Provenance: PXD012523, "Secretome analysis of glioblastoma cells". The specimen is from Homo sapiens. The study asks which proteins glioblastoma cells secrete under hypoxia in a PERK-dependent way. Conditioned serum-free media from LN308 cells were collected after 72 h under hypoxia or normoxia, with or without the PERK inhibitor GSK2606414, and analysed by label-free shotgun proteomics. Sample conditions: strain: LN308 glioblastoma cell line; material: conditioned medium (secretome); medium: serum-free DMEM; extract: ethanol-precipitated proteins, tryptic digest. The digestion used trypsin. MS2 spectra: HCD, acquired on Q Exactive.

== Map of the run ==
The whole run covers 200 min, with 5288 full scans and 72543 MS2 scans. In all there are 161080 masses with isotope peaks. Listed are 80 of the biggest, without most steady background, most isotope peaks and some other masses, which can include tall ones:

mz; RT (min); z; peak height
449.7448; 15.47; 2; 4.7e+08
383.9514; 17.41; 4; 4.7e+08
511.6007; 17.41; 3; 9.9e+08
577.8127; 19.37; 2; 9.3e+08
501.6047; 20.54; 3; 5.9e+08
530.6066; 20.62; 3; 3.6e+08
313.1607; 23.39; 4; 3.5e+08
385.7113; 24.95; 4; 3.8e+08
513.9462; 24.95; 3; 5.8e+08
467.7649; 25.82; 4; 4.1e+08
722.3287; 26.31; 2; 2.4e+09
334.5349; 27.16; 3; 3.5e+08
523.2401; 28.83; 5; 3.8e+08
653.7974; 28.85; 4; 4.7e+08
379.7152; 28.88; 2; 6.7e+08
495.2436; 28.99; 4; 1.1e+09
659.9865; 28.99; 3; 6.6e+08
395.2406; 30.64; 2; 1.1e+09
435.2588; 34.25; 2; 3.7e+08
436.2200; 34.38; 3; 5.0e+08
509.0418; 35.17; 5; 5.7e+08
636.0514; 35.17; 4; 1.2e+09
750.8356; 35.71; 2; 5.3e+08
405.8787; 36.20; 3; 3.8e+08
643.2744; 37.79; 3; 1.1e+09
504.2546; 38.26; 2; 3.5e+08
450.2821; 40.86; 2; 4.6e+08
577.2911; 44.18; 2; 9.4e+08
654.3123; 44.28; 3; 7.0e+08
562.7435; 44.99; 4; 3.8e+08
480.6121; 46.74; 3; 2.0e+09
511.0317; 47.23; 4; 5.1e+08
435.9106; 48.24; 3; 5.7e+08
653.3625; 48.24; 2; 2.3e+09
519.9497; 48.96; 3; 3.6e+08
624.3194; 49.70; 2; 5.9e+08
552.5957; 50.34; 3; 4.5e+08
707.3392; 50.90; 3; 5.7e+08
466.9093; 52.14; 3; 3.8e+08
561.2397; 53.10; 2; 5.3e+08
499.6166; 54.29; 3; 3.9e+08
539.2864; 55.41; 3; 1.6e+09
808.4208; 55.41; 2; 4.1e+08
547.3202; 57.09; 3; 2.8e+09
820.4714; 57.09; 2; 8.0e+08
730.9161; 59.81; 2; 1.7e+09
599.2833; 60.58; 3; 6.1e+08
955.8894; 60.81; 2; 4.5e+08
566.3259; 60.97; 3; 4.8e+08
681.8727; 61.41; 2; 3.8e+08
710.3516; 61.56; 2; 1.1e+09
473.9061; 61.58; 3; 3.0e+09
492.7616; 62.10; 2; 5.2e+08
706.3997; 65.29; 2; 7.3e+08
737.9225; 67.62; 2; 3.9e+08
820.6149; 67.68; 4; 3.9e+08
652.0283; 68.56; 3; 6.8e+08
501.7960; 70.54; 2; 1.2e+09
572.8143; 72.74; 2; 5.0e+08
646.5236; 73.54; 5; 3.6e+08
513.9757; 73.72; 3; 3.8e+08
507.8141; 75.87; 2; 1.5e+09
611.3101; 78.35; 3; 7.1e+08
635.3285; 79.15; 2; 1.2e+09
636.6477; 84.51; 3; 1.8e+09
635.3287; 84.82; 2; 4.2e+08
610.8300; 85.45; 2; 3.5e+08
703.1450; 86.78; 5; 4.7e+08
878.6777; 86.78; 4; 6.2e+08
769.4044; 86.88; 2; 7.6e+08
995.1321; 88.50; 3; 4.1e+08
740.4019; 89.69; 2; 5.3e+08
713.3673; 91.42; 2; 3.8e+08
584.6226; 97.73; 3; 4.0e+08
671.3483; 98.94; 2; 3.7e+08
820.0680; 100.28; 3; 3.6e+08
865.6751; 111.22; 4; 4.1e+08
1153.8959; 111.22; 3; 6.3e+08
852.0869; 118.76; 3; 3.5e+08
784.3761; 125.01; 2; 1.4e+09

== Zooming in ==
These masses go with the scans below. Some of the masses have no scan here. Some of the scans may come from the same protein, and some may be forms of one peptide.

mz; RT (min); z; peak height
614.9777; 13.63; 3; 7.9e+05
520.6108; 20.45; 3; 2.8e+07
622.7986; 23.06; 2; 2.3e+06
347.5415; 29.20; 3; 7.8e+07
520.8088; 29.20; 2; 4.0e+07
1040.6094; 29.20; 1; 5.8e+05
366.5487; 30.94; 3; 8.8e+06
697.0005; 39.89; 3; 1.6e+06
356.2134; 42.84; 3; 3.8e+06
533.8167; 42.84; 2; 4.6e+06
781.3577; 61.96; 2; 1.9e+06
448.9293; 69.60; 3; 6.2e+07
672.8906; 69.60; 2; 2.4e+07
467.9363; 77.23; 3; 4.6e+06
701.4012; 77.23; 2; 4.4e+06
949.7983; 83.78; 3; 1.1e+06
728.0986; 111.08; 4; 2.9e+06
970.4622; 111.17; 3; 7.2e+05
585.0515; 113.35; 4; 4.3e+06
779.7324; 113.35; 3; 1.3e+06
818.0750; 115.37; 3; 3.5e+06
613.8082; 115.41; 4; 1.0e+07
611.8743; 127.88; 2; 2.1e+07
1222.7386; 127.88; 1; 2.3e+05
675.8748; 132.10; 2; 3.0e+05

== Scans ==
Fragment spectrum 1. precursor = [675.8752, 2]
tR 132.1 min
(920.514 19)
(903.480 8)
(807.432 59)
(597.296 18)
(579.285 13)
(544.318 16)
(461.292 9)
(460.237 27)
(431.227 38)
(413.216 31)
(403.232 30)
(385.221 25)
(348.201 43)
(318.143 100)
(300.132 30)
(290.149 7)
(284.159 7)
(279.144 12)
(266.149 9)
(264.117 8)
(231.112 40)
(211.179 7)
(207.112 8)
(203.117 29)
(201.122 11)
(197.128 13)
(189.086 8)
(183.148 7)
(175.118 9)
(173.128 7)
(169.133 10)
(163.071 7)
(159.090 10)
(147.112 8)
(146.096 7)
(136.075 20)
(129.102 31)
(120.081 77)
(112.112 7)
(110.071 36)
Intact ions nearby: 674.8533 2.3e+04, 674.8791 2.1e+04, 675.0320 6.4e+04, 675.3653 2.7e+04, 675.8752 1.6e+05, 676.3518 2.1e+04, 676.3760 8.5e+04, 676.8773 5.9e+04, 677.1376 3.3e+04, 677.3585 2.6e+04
Match: [Delta:H(2)C(2)]-FGSLLPIHPVTSG [90%]
From: Serine/threonine-protein phosphatase 2A activator (PTPA, Q15257)
Interpreted peaks:
163.07 y2
264.12 y3
460.24 y5
597.30 y6
807.43 y8
920.51 y9
231.11 b2
318.14 b3
431.23 b4
579.29 y6-H2O
300.13 b3-H2O
413.22 b4-H2O
146.10 a1
203.12 a2
290.15 a3
403.23 a4
169.13 int(PV-CO)
173.13 int(SL-CO)
189.09 int(TS)
197.13 int(PV)
201.12 int(SL)
348.20 int(PIH)
544.32 int(PIHPV)
110.07 Imm-H
120.08 Imm-F

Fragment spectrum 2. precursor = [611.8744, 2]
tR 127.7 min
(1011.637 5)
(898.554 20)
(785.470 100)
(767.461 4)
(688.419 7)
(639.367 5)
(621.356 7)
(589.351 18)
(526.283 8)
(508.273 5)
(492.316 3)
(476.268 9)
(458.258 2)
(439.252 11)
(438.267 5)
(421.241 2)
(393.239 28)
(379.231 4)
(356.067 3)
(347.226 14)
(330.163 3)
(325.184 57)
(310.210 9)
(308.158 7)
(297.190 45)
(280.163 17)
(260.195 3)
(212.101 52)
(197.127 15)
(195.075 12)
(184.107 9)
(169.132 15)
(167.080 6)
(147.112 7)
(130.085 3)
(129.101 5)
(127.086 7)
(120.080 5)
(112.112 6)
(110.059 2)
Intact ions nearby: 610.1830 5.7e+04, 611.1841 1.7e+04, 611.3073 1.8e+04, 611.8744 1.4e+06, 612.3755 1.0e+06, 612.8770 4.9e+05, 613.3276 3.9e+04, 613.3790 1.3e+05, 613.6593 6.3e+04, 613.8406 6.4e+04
Match: [Delta:H(2)C(2)]-QGLLPVLESLK [85%]; else other [15%]
From: Apolipoprotein A-I (APOA1, P15497, Bos taurus), a common contaminant
Interpreted peaks:
147.11 y1
260.20 y2
347.23 y3
476.27 y4
589.35 y5
688.42 y6
785.47 y7
393.24 y7 2+
898.55 y8
1011.64 y9
212.10 b2
325.18 b3
438.27 b4
129.10 y1-H2O
130.09 y1-NH3
458.26 y4-H2O
767.46 y7-H2O
195.08 b2-NH3
308.16 b3-NH3
421.24 b4-NH3
127.09 a1
184.11 a2
297.19 a3
169.13 int(PV-CO)
197.13 int(PV)
310.21 int(LPV)
330.16 int(LES)
439.25 int(PVLE)
526.28 int(PVLES)
639.37 int(PVLESL)

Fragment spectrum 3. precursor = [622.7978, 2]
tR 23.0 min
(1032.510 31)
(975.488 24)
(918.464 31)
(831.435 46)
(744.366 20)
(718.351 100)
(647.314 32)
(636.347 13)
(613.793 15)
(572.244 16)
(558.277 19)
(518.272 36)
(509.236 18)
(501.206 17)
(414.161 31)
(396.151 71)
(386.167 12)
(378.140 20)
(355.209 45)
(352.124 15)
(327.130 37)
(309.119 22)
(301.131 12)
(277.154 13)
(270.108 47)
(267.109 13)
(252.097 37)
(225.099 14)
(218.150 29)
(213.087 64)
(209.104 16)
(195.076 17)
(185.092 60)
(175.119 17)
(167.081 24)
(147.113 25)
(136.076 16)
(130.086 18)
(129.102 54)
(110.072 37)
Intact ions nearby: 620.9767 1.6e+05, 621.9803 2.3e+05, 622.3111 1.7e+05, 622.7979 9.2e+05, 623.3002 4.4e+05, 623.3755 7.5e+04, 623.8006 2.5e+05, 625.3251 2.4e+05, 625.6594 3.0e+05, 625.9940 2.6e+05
Match: [Delta:H(2)C(2)]-EGGGSLAEYHAK [60%]; else other [40%]
From: Apolipoprotein A-I (APOA1, P15497, Bos taurus), a common contaminant, if the peptide is right
Interpreted peaks:
147.11 y1
218.15 y2
355.21 y3
518.27 y4
647.31 y5
718.35 y6
831.44 y7
918.46 y8
975.49 y9
1032.51 y10
213.09 b2
270.11 b3
327.13 b4
414.16 b5
129.10 y1-H2O
130.09 y1-NH3
195.08 b2-H2O
252.10 b3-H2O
309.12 b4-H2O
396.15 b5-H2O
509.24 b6-H2O
185.09 a2
386.17 a5
613.79 p-H2O 2+
209.10 int(HA)
301.13 int(YH)
501.21 int(AEYH)
110.07 Imm-H
136.08 Imm-Y

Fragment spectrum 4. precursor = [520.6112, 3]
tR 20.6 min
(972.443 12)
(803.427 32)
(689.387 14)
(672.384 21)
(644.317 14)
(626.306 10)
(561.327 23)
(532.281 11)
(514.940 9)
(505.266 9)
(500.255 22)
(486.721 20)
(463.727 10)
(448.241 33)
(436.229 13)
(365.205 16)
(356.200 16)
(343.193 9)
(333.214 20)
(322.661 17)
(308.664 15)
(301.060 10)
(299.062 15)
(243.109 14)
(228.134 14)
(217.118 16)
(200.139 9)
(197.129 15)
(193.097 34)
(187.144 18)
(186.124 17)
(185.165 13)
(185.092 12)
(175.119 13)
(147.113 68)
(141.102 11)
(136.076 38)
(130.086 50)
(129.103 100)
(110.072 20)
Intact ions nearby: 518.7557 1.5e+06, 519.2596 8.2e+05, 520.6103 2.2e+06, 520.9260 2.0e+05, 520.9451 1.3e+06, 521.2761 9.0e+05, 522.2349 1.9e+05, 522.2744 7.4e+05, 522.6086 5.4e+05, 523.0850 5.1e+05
Match: [Carbamidomethyl]-GYKHTLNQIDSVK [45%]; else GYKH[Carbamidomethyl]TLNQIDSVK [25%]; else GYK[Carbamidomethyl]HTLNQIDSVK [5%]; else other [25%]
Localization is not certain.
From: Alpha-2-HS-glycoprotein (AHSG, P12763, Bos taurus), a common contaminant, if the peptide is right
Interpreted peaks for the leading candidate:
147.11 y1
333.21 y3
448.24 y4
561.33 y5
689.39 y6
803.43 y7
644.32 b5
322.66 b5 2+
436.23 b7 2+
500.26 b8 2+
129.10 y1-H2O
130.09 y1-NH3
626.31 b5-H2O
514.94 p-NH3 3+
200.14 int(LN-CO)
228.13 int(LN)
243.11 int(NQ)
110.07 Imm-H
136.08 Imm-Y

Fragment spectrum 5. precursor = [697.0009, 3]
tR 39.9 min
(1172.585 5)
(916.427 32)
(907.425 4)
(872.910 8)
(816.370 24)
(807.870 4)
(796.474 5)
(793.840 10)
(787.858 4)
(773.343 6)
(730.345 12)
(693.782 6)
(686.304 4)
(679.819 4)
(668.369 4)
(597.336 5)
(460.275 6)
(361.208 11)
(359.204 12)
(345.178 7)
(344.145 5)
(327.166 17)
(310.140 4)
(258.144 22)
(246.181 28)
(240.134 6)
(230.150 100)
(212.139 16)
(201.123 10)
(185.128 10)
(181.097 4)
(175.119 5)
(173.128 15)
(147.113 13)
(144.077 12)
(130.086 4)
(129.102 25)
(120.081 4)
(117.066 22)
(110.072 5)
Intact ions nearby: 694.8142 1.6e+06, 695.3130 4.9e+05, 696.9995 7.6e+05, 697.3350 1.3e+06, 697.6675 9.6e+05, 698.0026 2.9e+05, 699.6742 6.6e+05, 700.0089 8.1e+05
Match: EKMEAQQAQKSAEQPEQ[Deamidated]K [30%]; else EKMEAQ[Deamidated]QAQKSAEQPEQK [15%]; else EKMEAQQ[Deamidated]AQKSAEQPEQK [10%]; else EKMEAQQAQKSAEQPEQK picked at isotope +1 [5%]; else other [40%]
A deamidated peptide is hard to tell from a heavier isotope of the unmodified one.
From: A-kinase anchor protein 12 (AKAP12, Q02952), if the peptide is right
Interpreted peaks for the leading candidate:
147.11 y1
258.14 b2
916.43 b8
1172.59 b10
730.35 b13 2+
907.43 b16 2+
129.10 y1-H2O
130.09 y1-NH3
240.13 b2-H2O
230.15 a2

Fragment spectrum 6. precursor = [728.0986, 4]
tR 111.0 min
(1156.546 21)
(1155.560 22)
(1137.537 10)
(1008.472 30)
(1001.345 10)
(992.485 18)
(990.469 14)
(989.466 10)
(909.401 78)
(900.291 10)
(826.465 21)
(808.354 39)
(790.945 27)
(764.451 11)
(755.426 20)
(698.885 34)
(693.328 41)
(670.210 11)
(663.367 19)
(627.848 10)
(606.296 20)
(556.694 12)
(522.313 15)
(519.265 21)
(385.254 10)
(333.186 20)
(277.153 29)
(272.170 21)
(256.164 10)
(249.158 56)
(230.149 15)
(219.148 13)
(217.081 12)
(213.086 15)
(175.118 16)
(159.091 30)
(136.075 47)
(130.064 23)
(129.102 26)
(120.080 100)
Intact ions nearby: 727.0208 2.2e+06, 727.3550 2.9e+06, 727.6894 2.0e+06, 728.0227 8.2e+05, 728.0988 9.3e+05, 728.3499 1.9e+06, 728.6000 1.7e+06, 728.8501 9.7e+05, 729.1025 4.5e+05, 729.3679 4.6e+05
Match: EPAC[Carbamidomethyl]DDPDTEQAALAAVDYINKHLPR [99%]
From: Alpha-2-HS-glycoprotein (AHSG, P12763, Bos taurus), a common contaminant
Interpreted peaks:
175.12 y1
272.17 y2
385.25 y3
522.31 y4
764.45 y6
627.85 y10 2+
663.37 y11 2+
698.89 y12 2+
755.43 y13 2+
790.95 y14 2+
826.47 y15 2+
900.29 b8
1001.35 b9
670.21 b6-H2O
256.16 int(AAL)
136.08 Imm-Y

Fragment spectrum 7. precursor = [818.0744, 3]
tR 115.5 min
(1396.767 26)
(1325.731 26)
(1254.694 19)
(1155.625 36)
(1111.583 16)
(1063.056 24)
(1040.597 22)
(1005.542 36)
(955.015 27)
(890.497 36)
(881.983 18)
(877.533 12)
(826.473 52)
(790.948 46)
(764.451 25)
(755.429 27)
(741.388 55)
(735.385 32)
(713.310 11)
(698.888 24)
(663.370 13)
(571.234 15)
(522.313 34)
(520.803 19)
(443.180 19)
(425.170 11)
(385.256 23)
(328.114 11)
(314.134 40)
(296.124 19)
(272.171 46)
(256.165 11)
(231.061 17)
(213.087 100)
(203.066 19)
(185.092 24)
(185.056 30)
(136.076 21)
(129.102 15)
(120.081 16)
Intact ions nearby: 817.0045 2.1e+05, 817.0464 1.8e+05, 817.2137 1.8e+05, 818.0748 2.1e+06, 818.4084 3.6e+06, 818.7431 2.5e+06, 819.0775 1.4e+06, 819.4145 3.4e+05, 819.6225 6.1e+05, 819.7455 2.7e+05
Against scan 6, the neutral mass is about 457.16 Da lighter. Recurring here: that scan's y3, y4, y6, y11 2+, y12 2+, y13 2+, y14 2+ and y15 2+.
Match: DDPDTEQAALAAVDYINKHLPR [99%]
From: Alpha-2-HS-glycoprotein (AHSG, P12763, Bos taurus), a common contaminant
Interpreted peaks:
272.17 y2
385.26 y3
522.31 y4
764.45 y6
877.53 y7
1040.60 y8
520.80 y8 2+
1155.63 y9
1254.69 y10
1325.73 y11
663.37 y11 2+
1396.77 y12
698.89 y12 2+
755.43 y13 2+
790.95 y14 2+
826.47 y15 2+
890.50 y16 2+
955.02 y17 2+
1005.54 y18 2+
1063.06 y19 2+
1111.58 y20 2+
741.39 y20 3+
231.06 b2
328.11 b3
881.98 y16-NH3 2+
203.07 a2
185.09 int(DP-CO)
213.09 int(DP)
256.17 int(AAL)
296.12 int(PDT-H2O)
314.13 int(PDT)
443.18 int(PDTE)
571.23 int(PDTEQ)
136.08 Imm-Y

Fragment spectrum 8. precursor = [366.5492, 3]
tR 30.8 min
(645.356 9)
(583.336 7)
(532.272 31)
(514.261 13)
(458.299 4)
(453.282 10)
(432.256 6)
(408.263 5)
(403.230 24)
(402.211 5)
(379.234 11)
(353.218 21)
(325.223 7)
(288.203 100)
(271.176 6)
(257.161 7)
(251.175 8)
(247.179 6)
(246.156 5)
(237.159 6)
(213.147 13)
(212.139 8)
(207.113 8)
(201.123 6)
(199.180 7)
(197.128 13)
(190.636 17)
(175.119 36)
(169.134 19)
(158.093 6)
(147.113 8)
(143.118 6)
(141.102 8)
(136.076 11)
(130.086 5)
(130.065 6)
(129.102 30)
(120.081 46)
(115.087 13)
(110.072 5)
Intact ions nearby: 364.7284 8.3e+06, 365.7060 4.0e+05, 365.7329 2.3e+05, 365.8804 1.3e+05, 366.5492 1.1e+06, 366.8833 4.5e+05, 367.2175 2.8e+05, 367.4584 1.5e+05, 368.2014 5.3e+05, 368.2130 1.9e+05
Match: [Carbamidomethyl]-AKPVLEDLR [60%]; else AK[Carbamidomethyl]PVLEDLR [15%]; else other [25%]
Localization is not certain.
From: Apolipoprotein A-I (APOA1, P15497, Bos taurus), a common contaminant, if the peptide is right
Interpreted peaks for the leading candidate:
175.12 y1
288.20 y2
403.23 y3
532.27 y4
645.36 y5
257.16 b2
453.28 b4
158.09 y1-NH3
271.18 y2-NH3
514.26 y4-H2O
120.08 b2-H2O 2+
169.13 int(PV-CO)
197.13 int(PV)
325.22 int(KPV)

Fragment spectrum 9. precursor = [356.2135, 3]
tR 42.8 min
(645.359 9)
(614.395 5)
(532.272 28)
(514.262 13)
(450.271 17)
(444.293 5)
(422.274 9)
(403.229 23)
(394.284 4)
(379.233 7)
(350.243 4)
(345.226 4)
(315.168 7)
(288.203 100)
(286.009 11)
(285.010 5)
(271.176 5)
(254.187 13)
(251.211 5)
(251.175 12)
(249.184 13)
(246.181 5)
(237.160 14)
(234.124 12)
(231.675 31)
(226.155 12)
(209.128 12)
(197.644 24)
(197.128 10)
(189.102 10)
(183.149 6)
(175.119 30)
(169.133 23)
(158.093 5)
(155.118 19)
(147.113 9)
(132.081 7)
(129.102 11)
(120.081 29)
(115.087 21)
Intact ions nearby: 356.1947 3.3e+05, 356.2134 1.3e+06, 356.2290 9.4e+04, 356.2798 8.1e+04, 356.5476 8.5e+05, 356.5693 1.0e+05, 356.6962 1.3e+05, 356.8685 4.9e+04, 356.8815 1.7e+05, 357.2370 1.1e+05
Match: [Delta:H(2)C(2)]-AKPVLEDLR [85%]; else other [15%]
From: Apolipoprotein A-I (APOA1, P15497, Bos taurus), a common contaminant
Interpreted peaks:
175.12 y1
288.20 y2
403.23 y3
532.27 y4
645.36 y5
226.16 b2
422.27 b4
158.09 y1-NH3
271.18 y2-NH3
514.26 y4-H2O
209.13 b2-NH3
394.28 a4
169.13 int(PV-CO)
197.13 int(PV)

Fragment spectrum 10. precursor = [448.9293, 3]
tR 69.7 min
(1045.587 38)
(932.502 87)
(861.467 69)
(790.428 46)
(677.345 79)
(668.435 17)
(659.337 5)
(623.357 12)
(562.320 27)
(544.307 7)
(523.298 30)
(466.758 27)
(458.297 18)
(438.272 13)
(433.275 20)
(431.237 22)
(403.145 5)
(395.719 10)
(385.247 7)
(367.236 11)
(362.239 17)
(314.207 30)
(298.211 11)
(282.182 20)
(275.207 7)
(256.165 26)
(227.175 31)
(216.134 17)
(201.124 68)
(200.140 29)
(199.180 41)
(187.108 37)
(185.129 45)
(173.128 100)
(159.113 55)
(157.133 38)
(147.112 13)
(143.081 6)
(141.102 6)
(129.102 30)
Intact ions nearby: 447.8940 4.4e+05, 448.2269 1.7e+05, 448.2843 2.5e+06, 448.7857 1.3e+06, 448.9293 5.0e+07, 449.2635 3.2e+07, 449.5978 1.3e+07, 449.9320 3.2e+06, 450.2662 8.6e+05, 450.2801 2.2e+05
Match: VSILAAIDEASKK [99%]
From: Apolipoprotein A-I (APOA1, P15497, Bos taurus), a common contaminant
Interpreted peaks:
147.11 y1
275.21 y2
362.24 y3
433.28 y4
562.32 y5
677.35 y6
790.43 y7
395.72 y7 2+
861.47 y8
431.24 y8 2+
932.50 y9
466.76 y9 2+
1045.59 y10
523.30 y10 2+
623.36 y12 2+
187.11 b2
668.44 b7
129.10 y1-H2O
544.31 y5-H2O
659.34 y6-H2O
282.18 b3-H2O
159.11 a2
143.08 int(AA)
157.13 int(LA-CO)
173.13 int(SI-CO)
185.13 int(LA)
199.18 int(IL-CO)
201.12 int(SI)
216.13 int(SK)
227.18 int(IL)
256.17 int(LAA)
298.21 int(ILA)
314.21 int(SIL)
385.25 int(SILA)
403.15 int(DEAS)

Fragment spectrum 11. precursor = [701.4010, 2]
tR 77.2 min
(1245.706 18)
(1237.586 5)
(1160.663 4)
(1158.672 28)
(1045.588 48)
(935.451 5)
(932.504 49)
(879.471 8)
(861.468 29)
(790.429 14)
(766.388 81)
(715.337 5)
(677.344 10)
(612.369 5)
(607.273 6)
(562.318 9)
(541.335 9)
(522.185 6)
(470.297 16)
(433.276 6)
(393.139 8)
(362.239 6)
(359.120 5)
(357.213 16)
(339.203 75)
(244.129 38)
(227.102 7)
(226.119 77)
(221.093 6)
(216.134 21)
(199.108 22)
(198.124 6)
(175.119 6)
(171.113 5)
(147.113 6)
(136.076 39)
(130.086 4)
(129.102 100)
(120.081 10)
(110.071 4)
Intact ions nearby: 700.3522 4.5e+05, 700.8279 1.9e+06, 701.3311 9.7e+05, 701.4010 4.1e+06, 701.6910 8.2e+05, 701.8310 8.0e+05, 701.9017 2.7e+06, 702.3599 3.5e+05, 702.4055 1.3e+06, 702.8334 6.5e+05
Compared with scan 10, the neutral mass is about 57.02 Da heavier. Recurring here: that scan's y3, y4, y5, y6, y7, y8, y9 and y10. Moved by the same mass: that scan's b2 to 244.13.
Match: [Carbamidomethyl]-VSILAAIDEASKK [85%]; else other [15%]
From: Apolipoprotein A-I (APOA1, P15497, Bos taurus), a common contaminant
Interpreted peaks:
147.11 y1
362.24 y3
433.28 y4
562.32 y5
677.34 y6
790.43 y7
861.47 y8
932.50 y9
1045.59 y10
1158.67 y11
1245.71 y12
244.13 b2
357.21 b3
470.30 b4
541.34 b5
612.37 b6
130.09 y1-NH3
226.12 b2-H2O
339.20 b3-H2O
129.10 a1
216.13 a2

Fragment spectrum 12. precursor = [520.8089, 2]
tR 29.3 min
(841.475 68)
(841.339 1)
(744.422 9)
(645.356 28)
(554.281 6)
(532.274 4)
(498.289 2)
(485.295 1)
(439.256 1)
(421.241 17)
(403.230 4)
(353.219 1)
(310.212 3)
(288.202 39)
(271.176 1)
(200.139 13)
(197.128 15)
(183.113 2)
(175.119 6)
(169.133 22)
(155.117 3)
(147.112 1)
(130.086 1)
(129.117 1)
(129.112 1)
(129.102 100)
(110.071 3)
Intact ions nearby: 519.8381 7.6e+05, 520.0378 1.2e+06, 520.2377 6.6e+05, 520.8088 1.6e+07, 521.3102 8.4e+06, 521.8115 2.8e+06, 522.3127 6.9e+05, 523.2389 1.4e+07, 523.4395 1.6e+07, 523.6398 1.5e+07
Relative to scan 9, the neutral mass is about 26.02 Da lighter. Recurring here: scan 9's y1, y2, y3, y4 and y5. Moved by the same mass: that scan's b2 to 200.14.
Match: AKPVLEDLR [99%]
From: Apolipoprotein A-I (APOA1, P15497, Bos taurus), a common contaminant
Interpreted peaks:
175.12 y1
288.20 y2
403.23 y3
532.27 y4
645.36 y5
744.42 y6
841.48 y7
421.24 y7 2+
485.30 y8 2+
200.14 b2
271.18 y2-NH3
183.11 b2-NH3
169.13 int(PV-CO)
197.13 int(PV)
310.21 int(PVL)
439.26 int(PVLE)
554.28 int(PVLED)
129.11 Imm-R

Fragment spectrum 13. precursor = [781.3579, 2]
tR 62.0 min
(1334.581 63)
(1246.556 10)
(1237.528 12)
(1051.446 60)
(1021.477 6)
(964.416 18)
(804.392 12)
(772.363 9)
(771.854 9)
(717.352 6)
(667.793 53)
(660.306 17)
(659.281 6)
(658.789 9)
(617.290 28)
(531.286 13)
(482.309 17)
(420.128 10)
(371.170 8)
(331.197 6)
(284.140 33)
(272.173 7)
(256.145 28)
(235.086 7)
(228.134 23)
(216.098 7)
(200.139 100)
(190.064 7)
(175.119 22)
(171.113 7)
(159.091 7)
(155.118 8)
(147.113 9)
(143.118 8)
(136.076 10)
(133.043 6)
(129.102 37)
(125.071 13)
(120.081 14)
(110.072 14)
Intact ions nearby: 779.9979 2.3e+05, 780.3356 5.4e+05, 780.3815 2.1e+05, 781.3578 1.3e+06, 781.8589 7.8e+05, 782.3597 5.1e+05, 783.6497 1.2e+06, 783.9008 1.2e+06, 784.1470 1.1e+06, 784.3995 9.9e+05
Match: QSVSC[Carbamidomethyl]DEC[Carbamidomethyl]IPLPR picked at isotope +1 [55%]; else other [45%]
From: Serine/threonine-protein phosphatase 2A activator (PTPA, Q15257), if the peptide is right
Interpreted peaks:
175.12 y1
272.17 y2
482.31 y4
1246.56 y10
216.10 b2
771.85 p-H2O 2+
133.04 Imm-C(cam)

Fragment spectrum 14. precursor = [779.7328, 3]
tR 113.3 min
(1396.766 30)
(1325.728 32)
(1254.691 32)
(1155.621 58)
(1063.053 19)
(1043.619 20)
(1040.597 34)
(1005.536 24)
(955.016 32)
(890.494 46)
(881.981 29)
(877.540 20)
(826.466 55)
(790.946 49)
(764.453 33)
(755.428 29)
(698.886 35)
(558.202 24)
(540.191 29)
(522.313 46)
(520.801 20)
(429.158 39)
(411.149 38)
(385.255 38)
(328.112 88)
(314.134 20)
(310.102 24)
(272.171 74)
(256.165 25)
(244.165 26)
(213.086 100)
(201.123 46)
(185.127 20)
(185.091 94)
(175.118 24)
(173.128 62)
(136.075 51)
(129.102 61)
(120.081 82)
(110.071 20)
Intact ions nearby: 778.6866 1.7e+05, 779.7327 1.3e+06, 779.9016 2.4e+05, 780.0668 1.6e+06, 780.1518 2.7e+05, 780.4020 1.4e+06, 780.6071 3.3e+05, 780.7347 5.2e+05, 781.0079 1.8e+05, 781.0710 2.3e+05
Against scan 7, this peptide measures about 115.02 Da lighter. The peaks in common include that scan's y12 2+, y13 2+, y14 2+, y15 2+, y16 2+, y17 2+, y18 2+ and y19 2+. Moved by the same mass: scan 7's b3 to 213.09 (b2 here).
Match: DPDTEQAALAAVDYINKHLPR [99%]
From: Alpha-2-HS-glycoprotein (AHSG, P12763, Bos taurus), a common contaminant
Interpreted peaks:
175.12 y1
272.17 y2
385.26 y3
522.31 y4
764.45 y6
877.54 y7
1040.60 y8
520.80 y8 2+
1155.62 y9
1254.69 y10
1325.73 y11
1396.77 y12
698.89 y12 2+
755.43 y13 2+
790.95 y14 2+
826.47 y15 2+
890.49 y16 2+
955.02 y17 2+
1005.54 y18 2+
1063.05 y19 2+
213.09 b2
328.11 b3
429.16 b4
558.20 b5
881.98 y16-NH3 2+
310.10 b3-H2O
411.15 b4-H2O
540.19 b5-H2O
185.09 a2
185.13 int(AL)
256.17 int(AAL)
314.13 int(PDT)
110.07 Imm-H
136.08 Imm-Y

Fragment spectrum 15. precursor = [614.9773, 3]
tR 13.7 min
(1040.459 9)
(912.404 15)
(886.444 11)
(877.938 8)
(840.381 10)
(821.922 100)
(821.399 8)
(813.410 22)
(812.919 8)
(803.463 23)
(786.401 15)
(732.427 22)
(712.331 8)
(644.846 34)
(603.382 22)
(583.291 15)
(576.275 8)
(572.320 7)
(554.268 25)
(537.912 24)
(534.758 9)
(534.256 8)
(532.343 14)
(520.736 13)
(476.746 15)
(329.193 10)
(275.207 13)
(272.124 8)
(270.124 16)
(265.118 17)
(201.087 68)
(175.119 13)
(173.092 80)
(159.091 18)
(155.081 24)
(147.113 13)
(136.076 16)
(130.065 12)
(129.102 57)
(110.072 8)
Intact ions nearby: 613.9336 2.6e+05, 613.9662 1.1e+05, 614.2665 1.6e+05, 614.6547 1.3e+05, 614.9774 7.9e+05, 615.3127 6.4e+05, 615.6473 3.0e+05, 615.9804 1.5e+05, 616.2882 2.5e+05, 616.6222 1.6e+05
Match: AEAERPEEQAEASGLKK [99%]
From: A-kinase anchor protein 12 (AKAP12, Q02952)
Interpreted peaks:
147.11 y1
275.21 y2
532.34 y5
603.38 y6
732.43 y7
803.46 y8
786.40 y14 2+
821.92 y15 2+
886.44 y16 2+
201.09 b2
272.12 b3
912.40 b8
1040.46 b9
520.74 b9 2+
129.10 y1-H2O
812.92 y15-H2O 2+
813.41 y15-NH3 2+
877.94 y16-NH3 2+
173.09 a2

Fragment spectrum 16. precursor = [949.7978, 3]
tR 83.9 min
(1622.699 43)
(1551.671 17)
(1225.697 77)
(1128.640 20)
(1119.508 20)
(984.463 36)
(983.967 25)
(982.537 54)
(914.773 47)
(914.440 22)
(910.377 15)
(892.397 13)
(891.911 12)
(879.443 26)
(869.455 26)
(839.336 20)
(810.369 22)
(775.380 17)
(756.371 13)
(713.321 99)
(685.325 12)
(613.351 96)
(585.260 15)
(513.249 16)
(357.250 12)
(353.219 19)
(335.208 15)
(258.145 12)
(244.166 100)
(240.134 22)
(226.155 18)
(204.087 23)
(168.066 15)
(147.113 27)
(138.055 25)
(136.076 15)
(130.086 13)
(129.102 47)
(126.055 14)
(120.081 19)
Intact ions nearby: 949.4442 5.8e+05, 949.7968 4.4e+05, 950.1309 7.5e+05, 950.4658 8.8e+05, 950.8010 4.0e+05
Match: [Acetyl]-AEGERQPPPDSSEEAPPATQNFIIPK [90%]
From: Serine/threonine-protein phosphatase 2A activator (PTPA, Q15257)
Interpreted peaks:
147.11 y1
244.17 y2
357.25 y3
1128.64 y10
1225.70 y11
613.35 y11 2+
585.26 b5
713.32 b6
810.37 b7
1119.51 b10
1622.70 b15
129.10 y1-H2O
130.09 y1-NH3
226.16 y2-H2O
685.33 a6
120.08 Imm-F

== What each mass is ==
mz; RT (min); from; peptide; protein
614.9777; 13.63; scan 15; AEAERPEEQAEASGLKK; AKAP12
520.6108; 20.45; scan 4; [Carbamidomethyl]-GYKHTLNQIDSVK (only a guess); AHSG of Bos taurus, a contaminant, if the peptide is right
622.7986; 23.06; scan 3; [Delta:H(2)C(2)]-EGGGSLAEYHAK (uncertain); APOA1 of Bos taurus, a contaminant, if the peptide is right
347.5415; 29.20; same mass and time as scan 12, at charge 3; AKPVLEDLR; APOA1 of Bos taurus, a contaminant
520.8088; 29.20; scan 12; AKPVLEDLR; APOA1 of Bos taurus, a contaminant
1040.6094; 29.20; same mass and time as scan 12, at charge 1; AKPVLEDLR; APOA1 of Bos taurus, a contaminant
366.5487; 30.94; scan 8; [Carbamidomethyl]-AKPVLEDLR (uncertain); APOA1 of Bos taurus, a contaminant, if the peptide is right
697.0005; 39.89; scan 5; EKMEAQQAQKSAEQPEQ[Deamidated]K (only a guess); AKAP12, if the peptide is right
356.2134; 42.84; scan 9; [Delta:H(2)C(2)]-AKPVLEDLR; APOA1 of Bos taurus, a contaminant
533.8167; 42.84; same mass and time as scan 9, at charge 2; [Delta:H(2)C(2)]-AKPVLEDLR; APOA1 of Bos taurus, a contaminant
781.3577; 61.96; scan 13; QSVSC[Carbamidomethyl]DEC[Carbamidomethyl]IPLPR picked at isotope +1 (uncertain); PTPA, if the peptide is right
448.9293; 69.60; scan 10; VSILAAIDEASKK; APOA1 of Bos taurus, a contaminant
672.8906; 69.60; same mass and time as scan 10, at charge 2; VSILAAIDEASKK; APOA1 of Bos taurus, a contaminant
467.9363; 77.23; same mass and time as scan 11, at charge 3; [Carbamidomethyl]-VSILAAIDEASKK; APOA1 of Bos taurus, a contaminant
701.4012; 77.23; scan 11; [Carbamidomethyl]-VSILAAIDEASKK; APOA1 of Bos taurus, a contaminant
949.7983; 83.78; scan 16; [Acetyl]-AEGERQPPPDSSEEAPPATQNFIIPK; PTPA
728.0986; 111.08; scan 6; EPAC[Carbamidomethyl]DDPDTEQAALAAVDYINKHLPR; AHSG of Bos taurus, a contaminant
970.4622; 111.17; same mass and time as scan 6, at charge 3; EPAC[Carbamidomethyl]DDPDTEQAALAAVDYINKHLPR; AHSG of Bos taurus, a contaminant
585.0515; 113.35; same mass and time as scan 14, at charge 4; DPDTEQAALAAVDYINKHLPR; AHSG of Bos taurus, a contaminant
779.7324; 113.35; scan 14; DPDTEQAALAAVDYINKHLPR; AHSG of Bos taurus, a contaminant
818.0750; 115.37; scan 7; DDPDTEQAALAAVDYINKHLPR; AHSG of Bos taurus, a contaminant
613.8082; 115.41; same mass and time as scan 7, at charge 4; DDPDTEQAALAAVDYINKHLPR; AHSG of Bos taurus, a contaminant
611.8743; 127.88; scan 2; [Delta:H(2)C(2)]-QGLLPVLESLK; APOA1 of Bos taurus, a contaminant
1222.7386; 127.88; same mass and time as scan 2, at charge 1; [Delta:H(2)C(2)]-QGLLPVLESLK; APOA1 of Bos taurus, a contaminant
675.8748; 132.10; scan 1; [Delta:H(2)C(2)]-FGSLLPIHPVTSG; PTPA

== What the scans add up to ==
- Scans 1 and 16: 2 peptides of Serine/threonine-protein phosphatase 2A activator (PTPA, Q15257). These scans cover residues 2-27 and 346-358 of its 358 residues. Scan 13 may belong here too.
- Scans 2, 9, 10, 11 and 12: 3 peptides of Apolipoprotein A-I (APOA1, P15497, Bos taurus), a common contaminant. These scans cover residues 229-261 of its 265 residues. Scans 3 and 8 may belong here too.
- Scans 6, 7 and 14: 3 peptides of Alpha-2-HS-glycoprotein (AHSG, P12763, Bos taurus), a common contaminant. These scans cover residues 29-54 of its 359 residues. Scan 4 may belong here too.